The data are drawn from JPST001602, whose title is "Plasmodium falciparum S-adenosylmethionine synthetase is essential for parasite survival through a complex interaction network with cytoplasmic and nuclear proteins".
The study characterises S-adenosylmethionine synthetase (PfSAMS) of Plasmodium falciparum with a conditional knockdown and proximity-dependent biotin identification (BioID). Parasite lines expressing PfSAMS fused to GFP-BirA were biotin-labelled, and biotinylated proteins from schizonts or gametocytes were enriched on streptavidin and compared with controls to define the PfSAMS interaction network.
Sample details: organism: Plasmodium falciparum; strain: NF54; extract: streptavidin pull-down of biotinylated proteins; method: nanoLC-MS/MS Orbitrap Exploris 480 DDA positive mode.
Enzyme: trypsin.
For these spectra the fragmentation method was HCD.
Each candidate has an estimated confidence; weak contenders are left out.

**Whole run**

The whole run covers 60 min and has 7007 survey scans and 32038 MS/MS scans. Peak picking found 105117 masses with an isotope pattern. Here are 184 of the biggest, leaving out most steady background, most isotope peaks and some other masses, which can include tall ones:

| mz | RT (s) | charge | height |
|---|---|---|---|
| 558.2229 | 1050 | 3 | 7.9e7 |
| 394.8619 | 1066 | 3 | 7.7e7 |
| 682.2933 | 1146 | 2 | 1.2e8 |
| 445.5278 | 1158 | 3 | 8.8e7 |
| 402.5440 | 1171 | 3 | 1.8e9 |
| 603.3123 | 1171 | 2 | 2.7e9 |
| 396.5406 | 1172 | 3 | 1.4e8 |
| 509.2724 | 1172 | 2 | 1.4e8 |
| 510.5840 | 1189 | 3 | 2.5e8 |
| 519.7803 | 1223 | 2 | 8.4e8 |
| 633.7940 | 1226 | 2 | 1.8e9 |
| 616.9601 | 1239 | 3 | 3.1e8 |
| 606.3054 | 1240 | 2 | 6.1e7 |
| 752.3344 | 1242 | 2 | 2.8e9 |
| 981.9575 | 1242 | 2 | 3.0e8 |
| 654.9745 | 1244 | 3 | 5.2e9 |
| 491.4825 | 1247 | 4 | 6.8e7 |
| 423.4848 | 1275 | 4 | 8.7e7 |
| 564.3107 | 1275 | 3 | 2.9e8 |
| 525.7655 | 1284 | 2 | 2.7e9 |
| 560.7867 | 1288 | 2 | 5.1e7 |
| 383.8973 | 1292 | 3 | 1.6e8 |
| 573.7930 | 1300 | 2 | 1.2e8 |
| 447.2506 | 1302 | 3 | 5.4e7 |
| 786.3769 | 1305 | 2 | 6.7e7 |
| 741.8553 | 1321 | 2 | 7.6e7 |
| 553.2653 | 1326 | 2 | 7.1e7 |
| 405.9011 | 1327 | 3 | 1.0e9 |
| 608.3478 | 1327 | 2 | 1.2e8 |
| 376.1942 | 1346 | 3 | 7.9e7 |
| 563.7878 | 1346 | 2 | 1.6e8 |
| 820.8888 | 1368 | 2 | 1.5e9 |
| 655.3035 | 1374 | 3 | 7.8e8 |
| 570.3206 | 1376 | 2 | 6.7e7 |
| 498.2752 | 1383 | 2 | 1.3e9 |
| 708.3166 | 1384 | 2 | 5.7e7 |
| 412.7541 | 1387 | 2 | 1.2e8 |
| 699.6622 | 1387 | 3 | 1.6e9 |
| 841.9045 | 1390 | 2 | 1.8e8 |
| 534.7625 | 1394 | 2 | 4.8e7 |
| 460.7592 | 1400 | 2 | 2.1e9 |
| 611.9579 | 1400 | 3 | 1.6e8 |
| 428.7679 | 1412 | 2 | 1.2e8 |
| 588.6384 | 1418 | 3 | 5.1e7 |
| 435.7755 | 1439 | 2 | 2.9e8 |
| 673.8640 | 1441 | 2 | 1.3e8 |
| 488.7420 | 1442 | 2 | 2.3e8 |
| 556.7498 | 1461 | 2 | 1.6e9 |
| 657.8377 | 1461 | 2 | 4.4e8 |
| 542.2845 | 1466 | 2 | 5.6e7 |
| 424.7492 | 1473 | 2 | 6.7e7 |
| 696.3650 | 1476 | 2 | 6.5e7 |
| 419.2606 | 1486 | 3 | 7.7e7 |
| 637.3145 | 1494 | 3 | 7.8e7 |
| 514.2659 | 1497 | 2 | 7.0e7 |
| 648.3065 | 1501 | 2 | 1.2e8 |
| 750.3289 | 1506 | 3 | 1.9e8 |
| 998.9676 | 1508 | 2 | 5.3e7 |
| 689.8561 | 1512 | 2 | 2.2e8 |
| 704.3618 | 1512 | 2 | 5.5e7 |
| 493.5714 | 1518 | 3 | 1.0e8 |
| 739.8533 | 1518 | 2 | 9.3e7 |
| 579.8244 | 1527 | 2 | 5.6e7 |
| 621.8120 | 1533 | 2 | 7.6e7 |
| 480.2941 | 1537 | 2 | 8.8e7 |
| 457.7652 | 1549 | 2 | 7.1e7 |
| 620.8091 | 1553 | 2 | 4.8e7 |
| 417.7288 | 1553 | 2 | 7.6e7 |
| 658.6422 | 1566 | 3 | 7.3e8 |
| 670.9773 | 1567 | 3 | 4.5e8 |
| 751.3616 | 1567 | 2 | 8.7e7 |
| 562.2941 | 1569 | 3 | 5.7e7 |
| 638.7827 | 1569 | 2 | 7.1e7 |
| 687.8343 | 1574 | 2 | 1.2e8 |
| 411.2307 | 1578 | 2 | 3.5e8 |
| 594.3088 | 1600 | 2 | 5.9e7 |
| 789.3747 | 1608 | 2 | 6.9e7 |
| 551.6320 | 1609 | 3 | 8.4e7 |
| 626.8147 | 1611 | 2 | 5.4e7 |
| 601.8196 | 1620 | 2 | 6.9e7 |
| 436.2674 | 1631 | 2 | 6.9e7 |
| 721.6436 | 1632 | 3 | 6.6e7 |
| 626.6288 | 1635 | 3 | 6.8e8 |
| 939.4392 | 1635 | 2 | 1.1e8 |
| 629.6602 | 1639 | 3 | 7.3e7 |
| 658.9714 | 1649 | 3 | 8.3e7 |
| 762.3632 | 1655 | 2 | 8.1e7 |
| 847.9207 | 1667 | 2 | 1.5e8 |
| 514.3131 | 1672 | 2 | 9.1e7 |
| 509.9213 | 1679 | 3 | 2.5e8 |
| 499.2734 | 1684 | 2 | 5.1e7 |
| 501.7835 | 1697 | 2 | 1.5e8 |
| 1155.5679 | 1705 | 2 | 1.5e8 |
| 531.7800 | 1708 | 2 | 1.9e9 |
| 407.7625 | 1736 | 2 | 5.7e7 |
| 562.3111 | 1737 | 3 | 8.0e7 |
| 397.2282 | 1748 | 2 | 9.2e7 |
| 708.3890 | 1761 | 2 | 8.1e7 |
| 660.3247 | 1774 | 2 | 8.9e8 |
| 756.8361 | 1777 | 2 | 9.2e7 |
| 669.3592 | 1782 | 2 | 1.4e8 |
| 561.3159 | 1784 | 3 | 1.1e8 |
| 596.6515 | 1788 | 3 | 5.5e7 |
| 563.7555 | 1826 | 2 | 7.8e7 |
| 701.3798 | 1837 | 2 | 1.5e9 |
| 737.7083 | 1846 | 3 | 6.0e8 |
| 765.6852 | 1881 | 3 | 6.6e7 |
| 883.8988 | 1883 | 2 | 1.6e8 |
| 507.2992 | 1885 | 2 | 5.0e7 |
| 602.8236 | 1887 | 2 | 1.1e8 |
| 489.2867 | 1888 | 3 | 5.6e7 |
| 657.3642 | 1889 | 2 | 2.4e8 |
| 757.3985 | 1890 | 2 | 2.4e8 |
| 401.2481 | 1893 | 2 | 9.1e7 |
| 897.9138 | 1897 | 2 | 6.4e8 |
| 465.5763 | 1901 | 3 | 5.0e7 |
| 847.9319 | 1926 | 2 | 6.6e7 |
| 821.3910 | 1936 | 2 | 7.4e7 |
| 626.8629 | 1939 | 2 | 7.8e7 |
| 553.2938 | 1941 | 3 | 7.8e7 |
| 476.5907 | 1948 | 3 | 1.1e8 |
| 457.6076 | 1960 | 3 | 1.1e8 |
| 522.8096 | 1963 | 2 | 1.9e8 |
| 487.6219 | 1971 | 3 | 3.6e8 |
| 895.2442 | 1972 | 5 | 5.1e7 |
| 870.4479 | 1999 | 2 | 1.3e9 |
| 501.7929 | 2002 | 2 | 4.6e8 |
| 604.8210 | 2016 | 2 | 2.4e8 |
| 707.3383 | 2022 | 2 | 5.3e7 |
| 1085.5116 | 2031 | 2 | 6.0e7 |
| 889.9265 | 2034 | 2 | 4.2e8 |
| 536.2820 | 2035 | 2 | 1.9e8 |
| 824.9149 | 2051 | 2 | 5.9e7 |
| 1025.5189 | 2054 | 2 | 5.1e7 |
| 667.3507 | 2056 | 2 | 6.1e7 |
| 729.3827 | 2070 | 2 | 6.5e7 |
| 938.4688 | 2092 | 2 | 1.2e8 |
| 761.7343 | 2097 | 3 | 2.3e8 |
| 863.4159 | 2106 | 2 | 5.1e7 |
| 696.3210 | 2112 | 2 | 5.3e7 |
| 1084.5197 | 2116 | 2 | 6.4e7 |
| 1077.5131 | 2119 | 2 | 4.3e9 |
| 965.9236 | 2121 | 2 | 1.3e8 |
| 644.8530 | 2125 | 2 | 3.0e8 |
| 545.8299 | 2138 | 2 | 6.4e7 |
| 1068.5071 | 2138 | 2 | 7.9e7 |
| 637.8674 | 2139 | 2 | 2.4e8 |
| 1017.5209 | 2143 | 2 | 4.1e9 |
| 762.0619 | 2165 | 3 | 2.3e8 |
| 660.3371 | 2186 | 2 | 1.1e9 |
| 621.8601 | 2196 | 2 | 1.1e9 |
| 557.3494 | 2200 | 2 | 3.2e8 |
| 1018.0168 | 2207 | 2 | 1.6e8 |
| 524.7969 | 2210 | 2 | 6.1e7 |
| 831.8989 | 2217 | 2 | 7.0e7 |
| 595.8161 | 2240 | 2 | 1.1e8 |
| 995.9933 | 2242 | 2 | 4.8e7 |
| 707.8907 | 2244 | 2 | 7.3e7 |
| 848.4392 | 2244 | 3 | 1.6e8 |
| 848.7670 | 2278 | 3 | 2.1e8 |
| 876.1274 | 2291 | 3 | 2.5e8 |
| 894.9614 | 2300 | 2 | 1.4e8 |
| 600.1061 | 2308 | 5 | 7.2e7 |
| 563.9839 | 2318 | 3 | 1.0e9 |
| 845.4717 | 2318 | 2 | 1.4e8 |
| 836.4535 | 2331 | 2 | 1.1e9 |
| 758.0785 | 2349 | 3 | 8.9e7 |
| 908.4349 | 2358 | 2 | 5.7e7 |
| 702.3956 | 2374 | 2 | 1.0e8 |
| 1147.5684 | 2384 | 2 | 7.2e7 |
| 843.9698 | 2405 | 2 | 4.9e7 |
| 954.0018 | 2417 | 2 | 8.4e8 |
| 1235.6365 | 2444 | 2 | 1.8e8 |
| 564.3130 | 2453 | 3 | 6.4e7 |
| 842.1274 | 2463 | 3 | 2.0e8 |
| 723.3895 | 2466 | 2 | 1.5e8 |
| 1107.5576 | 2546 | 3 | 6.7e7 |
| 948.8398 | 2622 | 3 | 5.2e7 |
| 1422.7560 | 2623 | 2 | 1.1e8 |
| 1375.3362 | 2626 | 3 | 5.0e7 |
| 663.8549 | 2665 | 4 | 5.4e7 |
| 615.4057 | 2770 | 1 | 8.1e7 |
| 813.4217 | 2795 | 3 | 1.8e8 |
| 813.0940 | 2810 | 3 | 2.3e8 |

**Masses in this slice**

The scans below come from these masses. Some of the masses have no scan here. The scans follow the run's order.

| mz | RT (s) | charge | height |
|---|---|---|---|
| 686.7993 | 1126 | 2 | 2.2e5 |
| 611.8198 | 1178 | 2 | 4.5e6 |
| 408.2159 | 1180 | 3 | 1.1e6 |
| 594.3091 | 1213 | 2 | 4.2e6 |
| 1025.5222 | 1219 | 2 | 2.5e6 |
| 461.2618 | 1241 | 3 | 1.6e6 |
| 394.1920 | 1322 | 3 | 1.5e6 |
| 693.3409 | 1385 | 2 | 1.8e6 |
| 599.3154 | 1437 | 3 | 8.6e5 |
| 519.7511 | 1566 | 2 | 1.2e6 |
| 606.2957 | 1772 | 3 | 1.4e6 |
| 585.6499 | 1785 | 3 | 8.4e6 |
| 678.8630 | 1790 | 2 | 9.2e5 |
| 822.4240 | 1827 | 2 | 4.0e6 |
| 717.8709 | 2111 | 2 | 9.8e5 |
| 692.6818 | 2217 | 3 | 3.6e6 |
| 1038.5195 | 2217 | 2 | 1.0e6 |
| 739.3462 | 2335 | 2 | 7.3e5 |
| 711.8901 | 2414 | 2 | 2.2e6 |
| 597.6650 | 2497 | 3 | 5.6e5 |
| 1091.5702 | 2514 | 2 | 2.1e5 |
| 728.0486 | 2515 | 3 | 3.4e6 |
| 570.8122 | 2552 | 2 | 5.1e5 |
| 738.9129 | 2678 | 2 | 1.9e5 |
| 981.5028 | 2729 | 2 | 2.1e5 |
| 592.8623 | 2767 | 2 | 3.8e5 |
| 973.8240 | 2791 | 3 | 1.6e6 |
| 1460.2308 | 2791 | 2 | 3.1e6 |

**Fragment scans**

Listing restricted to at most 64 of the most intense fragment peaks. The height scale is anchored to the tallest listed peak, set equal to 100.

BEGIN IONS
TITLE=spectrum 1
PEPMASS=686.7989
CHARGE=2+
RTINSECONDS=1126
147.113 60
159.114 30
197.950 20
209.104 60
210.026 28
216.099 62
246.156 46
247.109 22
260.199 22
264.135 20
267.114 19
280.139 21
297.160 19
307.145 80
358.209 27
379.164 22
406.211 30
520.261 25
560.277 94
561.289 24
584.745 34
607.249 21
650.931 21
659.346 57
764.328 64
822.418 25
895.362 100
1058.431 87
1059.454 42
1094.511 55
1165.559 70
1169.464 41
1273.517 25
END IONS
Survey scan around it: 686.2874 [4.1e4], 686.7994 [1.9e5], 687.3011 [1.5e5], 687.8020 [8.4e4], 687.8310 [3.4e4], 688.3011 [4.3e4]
Peptide matches:
1. VSQYMDENVC[Carbamidomethyl]K: 99%
Peak assignments: 147.113: y(1); 159.114: a(2); 216.099: internal SQ; 297.160: b(3)-H2O; 307.145: y(2); 379.164: internal SQY; 406.211: y(3); 520.261: y(4); 584.745: y(9)-H2O 2+; 764.328: y(6); 895.362: y(7); 1058.431: y(8); 1169.464: y(9)-NH3; 1273.517: y(10)

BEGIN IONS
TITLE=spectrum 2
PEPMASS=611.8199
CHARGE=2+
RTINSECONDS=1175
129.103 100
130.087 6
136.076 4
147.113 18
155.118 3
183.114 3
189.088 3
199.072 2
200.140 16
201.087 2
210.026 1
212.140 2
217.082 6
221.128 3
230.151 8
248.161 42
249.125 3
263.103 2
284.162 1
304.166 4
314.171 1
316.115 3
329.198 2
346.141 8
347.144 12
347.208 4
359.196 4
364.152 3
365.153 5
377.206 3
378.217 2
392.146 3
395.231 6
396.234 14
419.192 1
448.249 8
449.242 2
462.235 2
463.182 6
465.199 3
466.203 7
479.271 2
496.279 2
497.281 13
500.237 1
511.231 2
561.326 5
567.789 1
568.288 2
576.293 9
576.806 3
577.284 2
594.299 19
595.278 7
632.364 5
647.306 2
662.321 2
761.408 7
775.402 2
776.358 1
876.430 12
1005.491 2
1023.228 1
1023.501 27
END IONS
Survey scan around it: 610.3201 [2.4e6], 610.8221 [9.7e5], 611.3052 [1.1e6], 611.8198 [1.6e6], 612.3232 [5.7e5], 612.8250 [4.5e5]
Peptide matches:
1. AKFDEAIAETK: 99%
Peak assignments: 129.103: y(1)-H2O; 130.087: y(1)-NH3; 147.113: y(1); 183.114: b(2)-NH3; 200.140: b(2); 230.151: y(2)-H2O; 248.161: y(2); 314.171: internal EAI; 316.115: internal DEA; 329.198: b(3)-H2O; 347.208: b(3); 359.196: y(3)-H2O; 377.206: y(3); 392.146: internal FDE; 462.235: b(4); 463.182: internal FDEA; 561.326: y(5); 567.789: y(10)-NH3 2+; 632.364: y(6); 662.321: b(6); 761.408: y(7); 775.402: b(7); 876.430: y(8); 1005.491: y(9)-H2O; 1023.501: y(9)

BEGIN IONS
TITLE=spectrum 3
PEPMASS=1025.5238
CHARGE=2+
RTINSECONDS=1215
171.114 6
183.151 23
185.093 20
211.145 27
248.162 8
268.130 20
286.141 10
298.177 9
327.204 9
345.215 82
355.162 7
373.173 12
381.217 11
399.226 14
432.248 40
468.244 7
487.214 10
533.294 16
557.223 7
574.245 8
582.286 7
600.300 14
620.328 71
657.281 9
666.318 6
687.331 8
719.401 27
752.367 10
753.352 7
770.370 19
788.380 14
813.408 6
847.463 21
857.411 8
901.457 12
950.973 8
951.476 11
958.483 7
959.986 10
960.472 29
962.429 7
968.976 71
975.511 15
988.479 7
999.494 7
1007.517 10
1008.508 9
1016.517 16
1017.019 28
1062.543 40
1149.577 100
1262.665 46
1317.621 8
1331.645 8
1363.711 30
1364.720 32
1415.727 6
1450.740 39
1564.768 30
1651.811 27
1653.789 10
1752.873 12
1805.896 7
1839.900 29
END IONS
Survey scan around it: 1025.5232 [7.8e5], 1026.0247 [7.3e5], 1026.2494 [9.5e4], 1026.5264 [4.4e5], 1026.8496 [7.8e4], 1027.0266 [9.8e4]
Peptide matches:
1. IPSTSNSTLSSQQVSTSPTK: 99%
Peak assignments: 183.151: a(2); 185.093: internal PS; 211.145: b(2); 248.162: y(2); 268.130: internal PST-H2O; 286.141: internal PST; 298.177: b(3); 327.204: y(3)-H2O; 345.215: y(3); 373.173: internal PSTS; 381.217: b(4)-H2O; 399.226: b(4); 432.248: y(4); 468.244: b(5)-H2O; 487.214: internal PSTSN; 533.294: y(5); 574.245: internal PSTSNS; 582.286: b(6)-H2O; 600.300: b(6); 620.328: y(6); 687.331: b(7); 719.401: y(7); 770.370: b(8)-H2O; 788.380: b(8); 847.463: y(8); 901.457: b(9); 958.483: y(9)-NH3; 959.986: y(19)-H2O 2+; 960.472: y(19)-NH3 2+; 968.976: y(19) 2+; 975.511: y(9); 1016.517: p-H2O 2+; 1017.019: p-NH3 2+; 1062.543: y(10); 1149.577: y(11); 1262.665: y(12); 1331.645: b(13); 1363.711: y(13); 1364.720: y(13) 13C; 1450.740: y(14); 1564.768: y(15); 1651.811: y(16); 1752.873: y(17); 1839.900: y(18)

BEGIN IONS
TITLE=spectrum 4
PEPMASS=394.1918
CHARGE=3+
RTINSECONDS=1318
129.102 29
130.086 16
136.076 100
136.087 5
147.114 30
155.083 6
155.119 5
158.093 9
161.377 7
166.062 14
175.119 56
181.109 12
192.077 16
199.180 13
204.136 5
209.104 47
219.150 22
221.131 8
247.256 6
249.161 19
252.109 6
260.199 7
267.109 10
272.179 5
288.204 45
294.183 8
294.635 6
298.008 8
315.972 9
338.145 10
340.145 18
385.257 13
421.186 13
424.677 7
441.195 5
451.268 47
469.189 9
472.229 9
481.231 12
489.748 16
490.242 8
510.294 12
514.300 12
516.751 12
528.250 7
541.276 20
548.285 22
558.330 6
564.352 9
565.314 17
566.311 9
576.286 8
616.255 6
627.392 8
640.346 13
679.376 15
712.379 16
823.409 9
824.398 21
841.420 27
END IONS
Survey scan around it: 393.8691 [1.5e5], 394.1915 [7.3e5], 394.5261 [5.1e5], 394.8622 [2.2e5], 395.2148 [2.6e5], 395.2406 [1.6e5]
Peptide matches:
1. MAHEFNYIR: 99%
Peak assignments: 136.076: imm. Y; 158.093: y(1)-NH3; 175.119: y(1); 181.109: internal AH-CO; 209.104: internal AH; 267.109: internal HE; 288.204: y(2); 338.145: internal AHE; 340.145: b(3); 441.195: a(4); 451.268: y(3); 469.189: b(4); 481.231: y(7)-NH3 2+; 489.748: y(7) 2+; 516.751: y(8)-NH3 2+; 548.285: y(4)-NH3; 565.314: y(4); 616.255: b(5); 712.379: y(5); 823.409: y(6)-H2O; 824.398: y(6)-NH3; 841.420: y(6)

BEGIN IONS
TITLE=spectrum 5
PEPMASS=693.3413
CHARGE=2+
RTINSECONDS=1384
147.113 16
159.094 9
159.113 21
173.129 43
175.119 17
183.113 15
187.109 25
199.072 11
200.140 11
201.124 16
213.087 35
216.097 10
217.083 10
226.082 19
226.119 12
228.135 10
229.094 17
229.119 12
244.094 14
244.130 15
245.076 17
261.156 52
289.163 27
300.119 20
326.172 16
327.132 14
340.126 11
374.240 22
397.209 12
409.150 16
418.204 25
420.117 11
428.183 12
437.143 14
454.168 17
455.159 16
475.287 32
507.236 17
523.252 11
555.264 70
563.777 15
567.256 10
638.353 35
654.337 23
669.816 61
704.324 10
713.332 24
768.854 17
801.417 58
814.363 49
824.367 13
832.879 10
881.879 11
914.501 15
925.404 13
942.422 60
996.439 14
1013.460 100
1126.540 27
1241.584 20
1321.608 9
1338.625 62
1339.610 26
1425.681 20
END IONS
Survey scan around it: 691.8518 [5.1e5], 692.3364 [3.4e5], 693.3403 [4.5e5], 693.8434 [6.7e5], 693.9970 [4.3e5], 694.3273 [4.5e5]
Peptide matches:
1. ENNNIYYTINK: 99%
Peak assignments: 147.113: y(1); 216.097: a(2); 226.082: b(2)-H2O; 244.094: b(2); 244.130: y(2)-NH3; 261.156: y(2); 340.126: b(3)-H2O; 374.240: y(3); 428.183: internal YYT; 454.168: b(4)-H2O; 475.287: y(4); 567.256: b(5)-H2O; 638.353: y(5); 801.417: y(6); 914.501: y(7)

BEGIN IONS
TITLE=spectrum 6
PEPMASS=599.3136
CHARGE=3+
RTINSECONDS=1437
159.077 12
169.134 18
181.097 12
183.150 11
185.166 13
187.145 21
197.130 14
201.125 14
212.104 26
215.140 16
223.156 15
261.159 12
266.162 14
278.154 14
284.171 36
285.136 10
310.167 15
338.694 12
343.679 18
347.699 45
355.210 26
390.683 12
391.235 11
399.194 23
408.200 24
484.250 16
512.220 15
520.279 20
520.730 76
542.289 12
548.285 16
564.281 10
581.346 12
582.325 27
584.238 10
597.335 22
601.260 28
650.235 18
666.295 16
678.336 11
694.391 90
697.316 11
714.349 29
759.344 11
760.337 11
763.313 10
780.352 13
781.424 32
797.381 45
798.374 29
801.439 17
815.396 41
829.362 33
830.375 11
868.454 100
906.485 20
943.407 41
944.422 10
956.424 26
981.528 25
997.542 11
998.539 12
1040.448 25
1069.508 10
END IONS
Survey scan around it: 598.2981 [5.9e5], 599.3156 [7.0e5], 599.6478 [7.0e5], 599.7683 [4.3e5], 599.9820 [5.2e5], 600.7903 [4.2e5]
Peptide matches:
1. DNKENLTISSPLEAHK: 99%
Peak assignments: 187.145: internal LT-CO; 197.130: internal LT-H2O; 201.125: internal IS; 215.140: internal LT; 266.162: y(2)-H2O; 284.171: y(2); 338.694: y(6)-H2O 2+; 347.699: y(6) 2+; 355.210: y(3); 399.194: b(7)-H2O 2+; 408.200: b(7) 2+; 484.250: y(4); 548.285: internal PLEAH; 584.238: b(5)-NH3; 597.335: y(5); 601.260: b(5); 694.391: y(6); 697.316: b(6)-NH3; 714.349: b(6); 781.424: y(7); 797.381: b(7)-H2O; 798.374: b(7)-NH3; 815.396: b(7); 868.454: y(8)

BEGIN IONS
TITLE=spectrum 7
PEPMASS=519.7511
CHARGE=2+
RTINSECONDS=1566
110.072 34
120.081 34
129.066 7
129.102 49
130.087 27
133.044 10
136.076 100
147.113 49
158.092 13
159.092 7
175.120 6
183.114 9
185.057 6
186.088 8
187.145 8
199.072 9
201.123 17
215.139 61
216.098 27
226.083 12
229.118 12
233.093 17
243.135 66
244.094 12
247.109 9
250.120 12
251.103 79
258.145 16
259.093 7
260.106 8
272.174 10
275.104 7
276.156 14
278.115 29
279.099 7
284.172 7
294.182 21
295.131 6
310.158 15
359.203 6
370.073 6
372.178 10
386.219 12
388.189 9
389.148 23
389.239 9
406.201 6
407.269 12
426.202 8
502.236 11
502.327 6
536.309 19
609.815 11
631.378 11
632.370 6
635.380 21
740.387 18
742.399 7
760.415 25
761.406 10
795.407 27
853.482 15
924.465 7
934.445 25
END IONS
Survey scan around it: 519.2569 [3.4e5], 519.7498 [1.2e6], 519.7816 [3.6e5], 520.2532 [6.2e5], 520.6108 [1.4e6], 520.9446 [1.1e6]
Peptide matches:
1. NEC[Carbamidomethyl]VELFK: 99%
Peak assignments: 120.081: imm. F; 129.102: y(1)-H2O; 130.087: y(1)-NH3; 133.044: imm. C(cam); 147.113: y(1); 216.098: a(2); 226.083: b(2)-H2O; 244.094: b(2); 294.182: y(2); 389.148: internal EC[Carbamidomethyl]V; 407.269: y(3); 502.236: internal C[Carbamidomethyl]VEL; 536.309: y(4); 635.380: y(5); 795.407: y(6); 924.465: y(7)

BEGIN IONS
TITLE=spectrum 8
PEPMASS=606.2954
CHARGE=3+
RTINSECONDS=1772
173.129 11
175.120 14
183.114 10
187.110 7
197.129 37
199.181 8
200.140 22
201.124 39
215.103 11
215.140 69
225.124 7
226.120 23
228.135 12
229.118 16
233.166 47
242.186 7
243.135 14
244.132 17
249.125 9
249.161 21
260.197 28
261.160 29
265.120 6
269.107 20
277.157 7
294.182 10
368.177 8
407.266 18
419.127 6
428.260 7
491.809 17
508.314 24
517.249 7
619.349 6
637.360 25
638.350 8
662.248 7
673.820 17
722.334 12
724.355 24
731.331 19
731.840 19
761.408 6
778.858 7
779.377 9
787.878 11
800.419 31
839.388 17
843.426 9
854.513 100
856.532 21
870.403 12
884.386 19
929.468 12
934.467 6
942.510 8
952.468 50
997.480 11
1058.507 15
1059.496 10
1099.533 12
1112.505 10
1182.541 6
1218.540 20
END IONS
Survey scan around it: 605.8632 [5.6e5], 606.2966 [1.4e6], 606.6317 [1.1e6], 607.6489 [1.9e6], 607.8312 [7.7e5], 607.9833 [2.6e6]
Peptide matches:
1. ELIDKC[Carbamidomethyl]EEYETFLK: 99%
Peak assignments: 215.140: a(2); 225.124: b(2)-H2O; 242.186: y(2)-H2O; 243.135: b(2); 260.197: y(2); 407.266: y(3); 419.127: internal C[Carbamidomethyl]EE; 508.314: y(4); 619.349: y(5)-H2O; 637.360: y(5); 673.820: y(10) 2+; 722.334: y(11)-H2O 2+; 731.331: y(11) 2+; 787.878: y(12) 2+; 800.419: y(6); 870.403: b(7)-H2O; 929.468: y(7); 1058.507: y(8); 1218.540: y(9)

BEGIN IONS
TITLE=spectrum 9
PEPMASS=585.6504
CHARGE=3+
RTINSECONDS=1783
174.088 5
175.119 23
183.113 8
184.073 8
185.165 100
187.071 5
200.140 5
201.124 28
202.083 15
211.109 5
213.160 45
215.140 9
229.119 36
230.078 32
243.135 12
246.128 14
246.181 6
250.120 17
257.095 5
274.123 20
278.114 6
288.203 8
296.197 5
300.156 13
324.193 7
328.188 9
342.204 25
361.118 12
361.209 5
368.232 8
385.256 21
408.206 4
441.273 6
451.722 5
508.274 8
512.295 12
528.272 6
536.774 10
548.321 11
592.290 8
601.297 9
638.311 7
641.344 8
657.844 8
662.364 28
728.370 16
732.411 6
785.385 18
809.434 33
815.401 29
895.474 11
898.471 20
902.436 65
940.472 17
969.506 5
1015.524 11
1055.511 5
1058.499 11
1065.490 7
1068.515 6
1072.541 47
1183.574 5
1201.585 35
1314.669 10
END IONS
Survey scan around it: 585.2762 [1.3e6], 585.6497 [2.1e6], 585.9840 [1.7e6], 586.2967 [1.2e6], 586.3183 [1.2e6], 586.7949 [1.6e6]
Peptide matches:
1. IVEVIEGLSSSESHIR: 99%
Peak assignments: 175.119: y(1); 183.113: internal LS-H2O; 185.165: a(2); 187.071: internal EG; 201.124: internal LS; 211.109: internal VE-H2O; 213.160: b(2); 215.140: internal IE-CO; 229.119: internal VE; 243.135: internal IE; 288.203: y(2); 300.156: internal IEG; 324.193: b(3)-H2O; 328.188: internal VEV; 342.204: b(3); 408.206: y(7) 2+; 441.273: b(4); 451.722: y(8) 2+; 512.295: y(4); 536.774: y(10) 2+; 592.290: y(11)-H2O 2+; 601.297: y(11) 2+; 641.344: y(5); 657.844: y(12) 2+; 728.370: y(6); 815.401: y(7); 902.436: y(8); 1015.524: y(9); 1055.511: y(10)-NH3; 1072.541: y(10); 1183.574: y(11)-H2O; 1201.585: y(11); 1314.669: y(12)
Likely interfering peptide: NDMFNYPLR [z=2] - 230.078: b(2); 361.118: b(3); 385.256: y(3); 548.321: y(4); 662.364: y(5); 809.434: y(6); 940.472: y(7)

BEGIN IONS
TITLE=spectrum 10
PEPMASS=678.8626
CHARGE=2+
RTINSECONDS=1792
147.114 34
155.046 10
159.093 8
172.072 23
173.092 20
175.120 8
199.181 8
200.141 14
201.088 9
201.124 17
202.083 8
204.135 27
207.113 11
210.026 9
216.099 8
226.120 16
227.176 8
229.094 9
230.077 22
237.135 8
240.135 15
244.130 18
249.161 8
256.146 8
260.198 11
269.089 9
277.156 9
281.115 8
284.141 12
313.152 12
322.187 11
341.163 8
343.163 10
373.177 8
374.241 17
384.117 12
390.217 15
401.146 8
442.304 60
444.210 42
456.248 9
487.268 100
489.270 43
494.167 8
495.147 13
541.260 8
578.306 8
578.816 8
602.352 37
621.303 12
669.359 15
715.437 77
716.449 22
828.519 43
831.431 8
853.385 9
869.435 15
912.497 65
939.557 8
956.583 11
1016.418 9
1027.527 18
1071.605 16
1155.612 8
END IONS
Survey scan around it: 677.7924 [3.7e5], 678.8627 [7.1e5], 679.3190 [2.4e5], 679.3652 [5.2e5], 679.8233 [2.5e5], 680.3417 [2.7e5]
Peptide matches:
1. GNNDQILLDNLK: 99%
Peak assignments: 147.114: y(1); 155.046: b(2)-NH3; 172.072: b(2); 260.198: y(2); 269.089: b(3)-NH3; 343.163: internal LDN; 374.241: y(3); 384.117: b(4)-NH3; 401.146: b(4); 456.248: internal LLDN; 489.270: y(4); 602.352: y(5); 715.437: y(6); 828.519: y(7); 939.557: y(8)-NH3; 956.583: y(8); 1071.605: y(9)

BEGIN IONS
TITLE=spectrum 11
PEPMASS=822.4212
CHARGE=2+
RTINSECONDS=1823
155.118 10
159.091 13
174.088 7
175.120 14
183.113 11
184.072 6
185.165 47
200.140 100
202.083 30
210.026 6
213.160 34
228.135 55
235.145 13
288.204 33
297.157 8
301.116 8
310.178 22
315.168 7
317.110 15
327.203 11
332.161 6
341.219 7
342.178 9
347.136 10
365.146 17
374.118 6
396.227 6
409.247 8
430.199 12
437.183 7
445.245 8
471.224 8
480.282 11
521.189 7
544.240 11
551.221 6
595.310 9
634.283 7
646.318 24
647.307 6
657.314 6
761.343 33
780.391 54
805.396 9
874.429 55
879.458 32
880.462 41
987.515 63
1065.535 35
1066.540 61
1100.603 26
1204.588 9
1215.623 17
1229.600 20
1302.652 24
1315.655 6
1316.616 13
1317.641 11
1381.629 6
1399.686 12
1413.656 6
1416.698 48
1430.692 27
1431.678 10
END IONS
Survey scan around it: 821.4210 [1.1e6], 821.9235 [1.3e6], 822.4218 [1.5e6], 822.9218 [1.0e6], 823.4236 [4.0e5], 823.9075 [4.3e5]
Peptide matches:
1. NINSDIIIDENDIR: 99%
Peak assignments: 174.088: internal NS-CO; 175.120: y(1); 184.072: internal NS-H2O; 200.140: a(2); 202.083: internal NS; 228.135: b(2); 288.204: y(2); 297.157: internal INS-H2O; 315.168: internal INS; 317.110: internal NSD; 342.178: b(3); 544.240: b(5); 646.318: y(5); 761.343: y(6); 874.429: y(7); 987.515: y(8); 1100.603: y(9); 1215.623: y(10); 1302.652: y(11); 1399.686: y(12)-NH3; 1416.698: y(12)

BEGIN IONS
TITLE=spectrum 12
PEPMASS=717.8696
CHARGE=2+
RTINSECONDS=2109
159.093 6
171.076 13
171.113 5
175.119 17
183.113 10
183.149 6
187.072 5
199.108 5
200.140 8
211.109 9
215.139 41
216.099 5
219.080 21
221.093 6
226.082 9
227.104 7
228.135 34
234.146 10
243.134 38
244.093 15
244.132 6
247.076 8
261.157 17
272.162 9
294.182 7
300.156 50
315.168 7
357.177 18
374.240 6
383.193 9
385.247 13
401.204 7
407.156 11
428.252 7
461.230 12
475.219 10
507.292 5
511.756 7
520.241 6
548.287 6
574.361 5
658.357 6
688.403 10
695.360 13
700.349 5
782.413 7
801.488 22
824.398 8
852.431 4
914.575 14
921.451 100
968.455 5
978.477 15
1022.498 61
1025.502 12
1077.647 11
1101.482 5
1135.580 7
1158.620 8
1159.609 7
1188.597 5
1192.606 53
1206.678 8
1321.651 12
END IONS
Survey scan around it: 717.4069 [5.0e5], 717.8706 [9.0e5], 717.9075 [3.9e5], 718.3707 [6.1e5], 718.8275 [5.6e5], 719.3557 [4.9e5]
Peptide matches:
1. IEGITPEFMIER: 99%
Peak assignments: 171.113: internal GI; 175.119: y(1); 187.072: internal EG; 199.108: internal TP; 215.139: a(2); 227.104: internal PE; 243.134: b(2); 272.162: a(3); 300.156: b(3); 401.204: internal EGIT; 461.230: y(7) 2+; 475.219: internal TPEF; 511.756: y(8) 2+; 548.287: y(4); 695.360: y(5); 824.398: y(6); 921.451: y(7); 1022.498: y(8); 1135.580: y(9); 1192.606: y(10); 1321.651: y(11)

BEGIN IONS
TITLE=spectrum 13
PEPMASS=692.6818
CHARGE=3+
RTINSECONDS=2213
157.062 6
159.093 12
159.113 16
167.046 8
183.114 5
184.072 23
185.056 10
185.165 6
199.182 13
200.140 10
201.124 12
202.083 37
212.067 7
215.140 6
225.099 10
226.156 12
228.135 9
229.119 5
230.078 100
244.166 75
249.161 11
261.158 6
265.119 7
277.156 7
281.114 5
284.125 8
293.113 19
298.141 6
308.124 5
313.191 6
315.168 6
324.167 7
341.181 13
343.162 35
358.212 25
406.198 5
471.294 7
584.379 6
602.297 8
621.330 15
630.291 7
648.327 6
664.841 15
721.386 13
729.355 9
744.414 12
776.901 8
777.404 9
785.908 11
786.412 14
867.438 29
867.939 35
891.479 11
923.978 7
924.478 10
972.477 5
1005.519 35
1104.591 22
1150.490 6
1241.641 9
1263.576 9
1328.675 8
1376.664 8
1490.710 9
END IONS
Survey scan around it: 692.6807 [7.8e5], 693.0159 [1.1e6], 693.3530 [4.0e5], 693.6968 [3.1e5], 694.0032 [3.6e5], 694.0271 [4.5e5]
Peptide matches:
1. NDIYELSHVNFC[Carbamidomethyl]LLNPK: 99%
Peak assignments: 183.114: internal LS-H2O; 200.140: internal LN-CO; 201.124: internal LS; 202.083: a(2); 212.067: b(2)-H2O; 225.099: internal SH; 226.156: y(2)-H2O; 228.135: internal LN; 229.119: internal DI; 230.078: b(2); 244.166: y(2); 249.161: internal IY-CO; 265.119: internal YE-CO; 277.156: internal IY; 293.113: internal YE; 315.168: a(3); 324.167: internal SHV; 341.181: y(3)-NH3; 343.162: b(3); 358.212: y(3); 406.198: internal IYE; 471.294: y(4); 584.379: y(5); 621.330: y(10) 2+; 664.841: y(11) 2+; 721.386: y(12) 2+; 744.414: y(6); 776.901: y(13)-H2O 2+; 777.404: y(13)-NH3 2+; 785.908: y(13) 2+; 786.412: y(13) 2+ 13C; 867.438: y(14) 2+; 867.939: y(14) 2+ 13C; 891.479: y(7); 923.978: y(15) 2+; 924.478: y(15) 2+ 13C; 1005.519: y(8); 1104.591: y(9); 1241.641: y(10); 1328.675: y(11)

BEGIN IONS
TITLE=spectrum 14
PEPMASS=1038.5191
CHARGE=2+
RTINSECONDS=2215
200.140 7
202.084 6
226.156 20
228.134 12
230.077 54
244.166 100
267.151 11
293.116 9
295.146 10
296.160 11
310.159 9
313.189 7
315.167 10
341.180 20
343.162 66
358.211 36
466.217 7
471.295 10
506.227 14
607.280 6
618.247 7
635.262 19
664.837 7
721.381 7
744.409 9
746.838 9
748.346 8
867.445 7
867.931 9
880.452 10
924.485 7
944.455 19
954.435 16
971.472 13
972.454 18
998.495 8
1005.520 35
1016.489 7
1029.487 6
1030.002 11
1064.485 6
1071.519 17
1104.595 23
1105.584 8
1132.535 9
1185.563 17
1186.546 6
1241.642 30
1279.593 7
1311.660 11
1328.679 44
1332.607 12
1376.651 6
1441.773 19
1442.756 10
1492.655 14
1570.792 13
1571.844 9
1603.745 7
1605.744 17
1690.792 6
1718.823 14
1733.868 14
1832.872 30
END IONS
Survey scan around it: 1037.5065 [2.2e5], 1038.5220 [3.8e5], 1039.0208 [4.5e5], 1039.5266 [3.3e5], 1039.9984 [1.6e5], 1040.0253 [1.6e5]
Same neutral mass as scan 13, at another charge and at about the same time. Shared peaks include scan 13's y(6), y(8), y(9), y(10), y(11), y(11) 2+, y(12) 2+ and y(14) 2+.
Peptide matches:
1. NDIYELSHVNFC[Carbamidomethyl]LLNPK: 99%
Peak assignments: 200.140: internal LN-CO; 202.084: a(2); 226.156: y(2)-H2O; 228.134: internal LN; 230.077: b(2); 244.166: y(2); 293.116: internal YE; 315.167: a(3); 341.180: y(3)-NH3; 343.162: b(3); 358.211: y(3); 471.295: y(4); 506.227: b(4); 618.247: b(5)-NH3; 635.262: b(5); 664.837: y(11) 2+; 721.381: y(12) 2+; 744.409: y(6); 746.838: b(12) 2+; 748.346: b(6); 867.445: y(14) 2+; 944.455: a(8); 954.435: b(8)-H2O; 972.454: b(8); 1005.520: y(8); 1030.002: p-NH3 2+; 1071.519: b(9); 1104.595: y(9); 1185.563: b(10); 1241.642: y(10); 1311.660: y(11)-NH3; 1328.679: y(11); 1332.607: b(11); 1441.773: y(12); 1492.655: b(12); 1570.792: y(13); 1605.744: b(13); 1718.823: b(14); 1733.868: y(14); 1832.872: b(15)

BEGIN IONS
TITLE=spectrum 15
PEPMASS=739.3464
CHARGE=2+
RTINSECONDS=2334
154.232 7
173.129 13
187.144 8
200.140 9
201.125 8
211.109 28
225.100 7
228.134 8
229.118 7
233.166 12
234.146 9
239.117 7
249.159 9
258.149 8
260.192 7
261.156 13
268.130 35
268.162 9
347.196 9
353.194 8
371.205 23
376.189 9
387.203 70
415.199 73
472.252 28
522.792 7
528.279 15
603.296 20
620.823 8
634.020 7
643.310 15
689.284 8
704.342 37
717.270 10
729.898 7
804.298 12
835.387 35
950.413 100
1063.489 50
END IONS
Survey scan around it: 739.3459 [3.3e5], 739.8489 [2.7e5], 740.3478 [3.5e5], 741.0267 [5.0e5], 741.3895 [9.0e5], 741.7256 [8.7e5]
Peptide matches: none found

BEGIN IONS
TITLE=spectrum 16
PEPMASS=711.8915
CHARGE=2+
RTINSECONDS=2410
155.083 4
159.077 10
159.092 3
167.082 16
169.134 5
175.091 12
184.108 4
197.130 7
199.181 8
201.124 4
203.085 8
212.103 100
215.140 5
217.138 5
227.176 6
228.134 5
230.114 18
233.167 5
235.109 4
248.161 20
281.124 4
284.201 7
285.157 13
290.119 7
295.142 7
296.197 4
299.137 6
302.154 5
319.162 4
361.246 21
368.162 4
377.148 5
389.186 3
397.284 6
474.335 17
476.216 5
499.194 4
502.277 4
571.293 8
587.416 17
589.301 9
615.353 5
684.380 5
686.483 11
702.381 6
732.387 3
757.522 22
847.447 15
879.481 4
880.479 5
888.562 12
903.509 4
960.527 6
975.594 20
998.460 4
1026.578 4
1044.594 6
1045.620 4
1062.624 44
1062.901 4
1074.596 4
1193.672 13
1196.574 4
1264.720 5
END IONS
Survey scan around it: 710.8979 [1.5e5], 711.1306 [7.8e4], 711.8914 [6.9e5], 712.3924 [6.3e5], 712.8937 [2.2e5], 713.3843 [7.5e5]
Peptide matches:
1. GTAMSSMAVLLLTK: 99%
Peak assignments: 159.077: b(2); 175.091: internal AM-CO; 197.130: internal LT-H2O; 199.181: internal LL-CO; 203.085: internal AM; 212.103: b(3)-H2O; 215.140: internal LT; 227.176: internal LL; 230.114: b(3); 248.161: y(2); 290.119: internal AMS; 302.154: internal MAV; 361.246: y(3); 377.148: internal AMSS; 389.186: internal SMAV; 397.284: internal AVLL; 474.335: y(4); 587.416: y(5); 686.483: y(6); 757.522: y(7); 888.562: y(8); 975.594: y(9); 1062.624: y(10); 1193.672: y(11)

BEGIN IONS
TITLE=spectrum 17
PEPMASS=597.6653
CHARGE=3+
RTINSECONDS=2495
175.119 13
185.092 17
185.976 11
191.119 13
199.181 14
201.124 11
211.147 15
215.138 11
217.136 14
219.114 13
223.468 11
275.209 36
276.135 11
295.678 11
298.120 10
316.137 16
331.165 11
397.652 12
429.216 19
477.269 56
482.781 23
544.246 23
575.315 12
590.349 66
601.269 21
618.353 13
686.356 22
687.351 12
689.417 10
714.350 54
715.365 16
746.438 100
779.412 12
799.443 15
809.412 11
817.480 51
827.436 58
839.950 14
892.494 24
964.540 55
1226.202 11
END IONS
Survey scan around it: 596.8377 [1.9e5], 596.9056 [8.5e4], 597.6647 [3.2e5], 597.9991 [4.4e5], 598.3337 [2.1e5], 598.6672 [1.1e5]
Peptide matches:
1. IPSMLDGIFAGVISDKK: 98%
Peak assignments: 185.092: internal PS; 191.119: internal FA-CO; 201.124: internal IS; 211.147: b(2); 219.114: internal FA; 275.209: y(2); 276.135: internal FAG; 295.678: y(5) 2+; 429.216: b(4); 477.269: y(4); 482.781: y(9) 2+; 544.246: internal PSMLD; 590.349: y(5); 601.269: internal PSMLDG; 686.356: a(7); 689.417: y(6); 714.350: b(7); 746.438: y(7); 799.443: a(8); 809.412: b(8)-H2O; 817.480: y(8); 827.436: b(8); 964.540: y(9)

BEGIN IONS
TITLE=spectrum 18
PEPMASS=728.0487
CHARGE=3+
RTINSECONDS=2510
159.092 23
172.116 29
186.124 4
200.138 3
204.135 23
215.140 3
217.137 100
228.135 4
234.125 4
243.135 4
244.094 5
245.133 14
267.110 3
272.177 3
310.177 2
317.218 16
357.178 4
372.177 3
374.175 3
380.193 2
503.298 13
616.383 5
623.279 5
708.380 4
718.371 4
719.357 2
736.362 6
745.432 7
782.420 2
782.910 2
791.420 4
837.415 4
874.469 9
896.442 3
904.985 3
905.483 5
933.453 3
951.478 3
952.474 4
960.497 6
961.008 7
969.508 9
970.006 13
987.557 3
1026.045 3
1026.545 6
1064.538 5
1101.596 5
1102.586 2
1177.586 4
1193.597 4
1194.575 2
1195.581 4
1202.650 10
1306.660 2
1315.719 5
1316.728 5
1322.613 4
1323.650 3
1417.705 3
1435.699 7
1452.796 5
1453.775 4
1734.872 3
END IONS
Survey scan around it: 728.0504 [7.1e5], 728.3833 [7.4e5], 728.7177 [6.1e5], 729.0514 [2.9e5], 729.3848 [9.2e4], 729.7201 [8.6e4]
Peptide matches:
1. MIENIEHLTNLEELWLGK: 99%
Peak assignments: 159.092: imm. W; 186.124: y(2)-H2O; 200.138: internal NI-CO; 204.135: y(2); 215.140: internal LT; 217.137: a(2); 228.135: internal NI; 243.135: internal IE; 244.094: internal EN; 245.133: b(2); 267.110: internal EH; 317.218: y(3); 357.178: internal IEN; 372.177: internal LEE; 374.175: b(3); 380.193: internal IEH; 503.298: y(4); 616.383: y(5); 719.357: b(12) 2+; 745.432: y(6); 782.420: y(13)-H2O 2+; 782.910: y(13)-NH3 2+; 791.420: y(13) 2+; 874.469: y(7); 904.985: y(15) 2+; 905.483: y(15) 2+ 13C; 933.453: b(15) 2+; 960.497: y(16)-H2O 2+; 961.008: y(16)-H2O 2+ 13C; 969.508: y(16) 2+; 970.006: y(16) 2+ 13C; 987.557: y(8); 1026.045: y(17) 2+; 1026.545: y(17) 2+ 13C; 1101.596: y(9); 1195.581: b(10); 1202.650: y(10); 1315.719: y(11); 1316.728: y(11) 13C; 1452.796: y(12)

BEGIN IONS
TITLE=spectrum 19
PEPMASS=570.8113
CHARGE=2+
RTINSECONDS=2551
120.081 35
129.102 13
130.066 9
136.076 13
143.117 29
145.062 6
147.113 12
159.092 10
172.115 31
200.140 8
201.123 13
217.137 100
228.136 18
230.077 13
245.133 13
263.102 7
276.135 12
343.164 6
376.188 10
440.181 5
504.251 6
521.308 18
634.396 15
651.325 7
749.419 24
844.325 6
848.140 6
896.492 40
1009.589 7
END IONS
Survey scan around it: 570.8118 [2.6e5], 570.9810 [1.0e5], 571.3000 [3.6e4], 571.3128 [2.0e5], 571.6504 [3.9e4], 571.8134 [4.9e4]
Peptide matches:
1. MLFDIFQVK: 99%
Peak assignments: 120.081: imm. F; 129.102: y(1)-H2O; 147.113: y(1); 200.140: internal QV-CO; 217.137: a(2); 228.136: internal QV; 245.133: b(2); 263.102: internal FD; 276.135: internal FQ; 376.188: internal LFD; 504.251: internal DIFQ; 521.308: y(4); 634.396: y(5); 749.419: y(6); 896.492: y(7)

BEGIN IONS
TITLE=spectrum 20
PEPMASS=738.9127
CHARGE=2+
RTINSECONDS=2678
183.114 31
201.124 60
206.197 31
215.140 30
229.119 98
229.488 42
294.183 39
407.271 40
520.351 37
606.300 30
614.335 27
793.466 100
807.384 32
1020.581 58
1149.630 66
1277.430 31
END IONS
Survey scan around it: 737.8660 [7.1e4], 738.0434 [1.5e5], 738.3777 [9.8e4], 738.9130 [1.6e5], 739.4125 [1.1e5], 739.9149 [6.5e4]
Peptide matches:
1. LDVENIC[Carbamidomethyl]ILLFK: 99%
Peak assignments: 201.124: a(2); 229.119: b(2); 294.183: y(2); 407.271: y(3); 520.351: y(4); 793.466: y(6); 1020.581: y(8); 1149.630: y(9)

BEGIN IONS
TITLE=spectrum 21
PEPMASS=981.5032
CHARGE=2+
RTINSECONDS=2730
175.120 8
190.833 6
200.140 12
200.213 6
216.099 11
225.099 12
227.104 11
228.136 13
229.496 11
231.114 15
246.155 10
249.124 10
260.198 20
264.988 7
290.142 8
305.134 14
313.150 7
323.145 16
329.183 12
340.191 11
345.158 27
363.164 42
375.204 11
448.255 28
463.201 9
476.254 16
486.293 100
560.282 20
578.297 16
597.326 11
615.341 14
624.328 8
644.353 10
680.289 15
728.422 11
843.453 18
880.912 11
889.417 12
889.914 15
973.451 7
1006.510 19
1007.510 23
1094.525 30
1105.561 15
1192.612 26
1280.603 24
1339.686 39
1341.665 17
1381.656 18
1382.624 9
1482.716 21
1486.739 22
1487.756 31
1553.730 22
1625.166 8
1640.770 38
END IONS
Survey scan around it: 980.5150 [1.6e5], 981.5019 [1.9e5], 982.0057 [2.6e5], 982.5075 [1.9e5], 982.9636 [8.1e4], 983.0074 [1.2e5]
Peptide matches:
1. FTNLFFSVYDIEPELK: 99%
Peak assignments: 200.140: internal NL-CO; 216.099: internal TN; 227.104: internal EP; 228.136: internal NL; 231.114: b(2)-H2O; 249.124: b(2); 260.198: y(2); 329.183: internal TNL; 345.158: b(3)-H2O; 363.164: b(3); 375.204: internal NLF; 448.255: a(4); 476.254: b(4); 486.293: y(4); 597.326: y(5)-H2O; 615.341: y(5); 728.422: y(6); 843.453: y(7); 1006.510: y(8); 1007.510: y(8) 13C; 1105.561: y(9); 1192.612: y(10); 1339.686: y(11); 1486.739: y(12)
Likely interfering peptide: NAHSATTWSGQYVGGAEAR [z=2] - 175.120: y(1); 246.155: y(2); 323.145: b(3); 560.282: y(6); 1094.525: y(11); 1280.603: y(12); 1381.656: y(13); 1553.730: y(15); 1640.770: y(16)

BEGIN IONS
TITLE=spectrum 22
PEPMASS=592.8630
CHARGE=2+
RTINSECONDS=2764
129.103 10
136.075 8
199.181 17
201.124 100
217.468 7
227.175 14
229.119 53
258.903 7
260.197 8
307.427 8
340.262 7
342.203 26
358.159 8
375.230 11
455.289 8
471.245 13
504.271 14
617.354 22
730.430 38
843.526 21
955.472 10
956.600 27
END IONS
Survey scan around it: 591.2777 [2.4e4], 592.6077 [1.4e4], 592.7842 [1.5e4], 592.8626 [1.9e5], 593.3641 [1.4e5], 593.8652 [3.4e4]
Peptide matches:
1. DILLLLEDIK: 99%
Peak assignments: 129.103: y(1)-H2O; 199.181: internal IL-CO; 201.124: a(2); 227.175: internal IL; 229.119: b(2); 260.197: y(2); 340.262: internal ILL; 342.203: b(3); 375.230: y(3); 455.289: b(4); 471.245: internal LLED; 504.271: y(4); 617.354: y(5); 730.430: y(6); 843.526: y(7); 956.600: y(8)

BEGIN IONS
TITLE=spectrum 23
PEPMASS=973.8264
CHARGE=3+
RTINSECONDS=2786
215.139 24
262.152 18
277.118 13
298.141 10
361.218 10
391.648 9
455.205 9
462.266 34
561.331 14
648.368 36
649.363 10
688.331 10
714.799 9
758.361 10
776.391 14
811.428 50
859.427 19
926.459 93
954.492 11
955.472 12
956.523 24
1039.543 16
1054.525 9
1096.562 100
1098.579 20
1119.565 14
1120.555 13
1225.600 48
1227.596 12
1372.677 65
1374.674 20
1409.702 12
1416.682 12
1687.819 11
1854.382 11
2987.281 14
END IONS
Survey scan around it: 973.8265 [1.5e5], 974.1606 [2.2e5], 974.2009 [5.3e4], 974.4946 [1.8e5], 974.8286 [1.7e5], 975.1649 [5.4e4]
Peptide matches:
1. TLSSSTQATIEIDSLFEGIDYSVTVSR: 99%
Peak assignments: 215.139: b(2); 262.152: y(2); 277.118: internal FE; 361.218: y(3); 462.266: y(4); 561.331: y(5); 648.368: y(6); 758.361: b(8)-H2O; 811.428: y(7); 859.427: b(9)-H2O; 926.459: y(8); 1039.543: y(9); 1096.562: y(10); 1119.565: b(11); 1225.600: y(11); 1372.677: y(12); 1409.702: y(26) 2+; 1416.682: b(14)-H2O; 1687.819: y(15)

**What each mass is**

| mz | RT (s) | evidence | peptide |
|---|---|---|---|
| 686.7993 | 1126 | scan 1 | VSQYMDENVC[Carbamidomethyl]K |
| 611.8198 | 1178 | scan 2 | AKFDEAIAETK |
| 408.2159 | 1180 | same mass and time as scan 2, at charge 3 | AKFDEAIAETK |
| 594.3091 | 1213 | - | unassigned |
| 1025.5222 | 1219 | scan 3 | IPSTSNSTLSSQQVSTSPTK |
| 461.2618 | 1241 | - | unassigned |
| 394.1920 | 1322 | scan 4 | MAHEFNYIR |
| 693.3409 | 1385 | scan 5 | ENNNIYYTINK |
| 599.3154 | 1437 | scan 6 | DNKENLTISSPLEAHK |
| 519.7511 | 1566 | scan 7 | NEC[Carbamidomethyl]VELFK |
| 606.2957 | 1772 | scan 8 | ELIDKC[Carbamidomethyl]EEYETFLK |
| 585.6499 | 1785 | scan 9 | IVEVIEGLSSSESHIR |
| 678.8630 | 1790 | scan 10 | GNNDQILLDNLK |
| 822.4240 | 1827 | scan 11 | NINSDIIIDENDIR |
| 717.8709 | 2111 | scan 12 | IEGITPEFMIER |
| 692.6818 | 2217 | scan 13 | NDIYELSHVNFC[Carbamidomethyl]LLNPK |
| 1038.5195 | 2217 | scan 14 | NDIYELSHVNFC[Carbamidomethyl]LLNPK |
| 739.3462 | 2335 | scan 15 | unassigned |
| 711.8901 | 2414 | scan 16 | GTAMSSMAVLLLTK |
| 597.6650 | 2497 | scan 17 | IPSMLDGIFAGVISDKK |
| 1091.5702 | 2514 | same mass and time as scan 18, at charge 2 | MIENIEHLTNLEELWLGK |
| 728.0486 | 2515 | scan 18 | MIENIEHLTNLEELWLGK |
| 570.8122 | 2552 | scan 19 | MLFDIFQVK |
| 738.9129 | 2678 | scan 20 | LDVENIC[Carbamidomethyl]ILLFK |
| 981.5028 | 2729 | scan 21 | FTNLFFSVYDIEPELK |
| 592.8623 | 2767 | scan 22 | DILLLLEDIK |
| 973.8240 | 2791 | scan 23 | TLSSSTQATIEIDSLFEGIDYSVTVSR |
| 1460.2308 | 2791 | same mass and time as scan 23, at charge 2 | TLSSSTQATIEIDSLFEGIDYSVTVSR |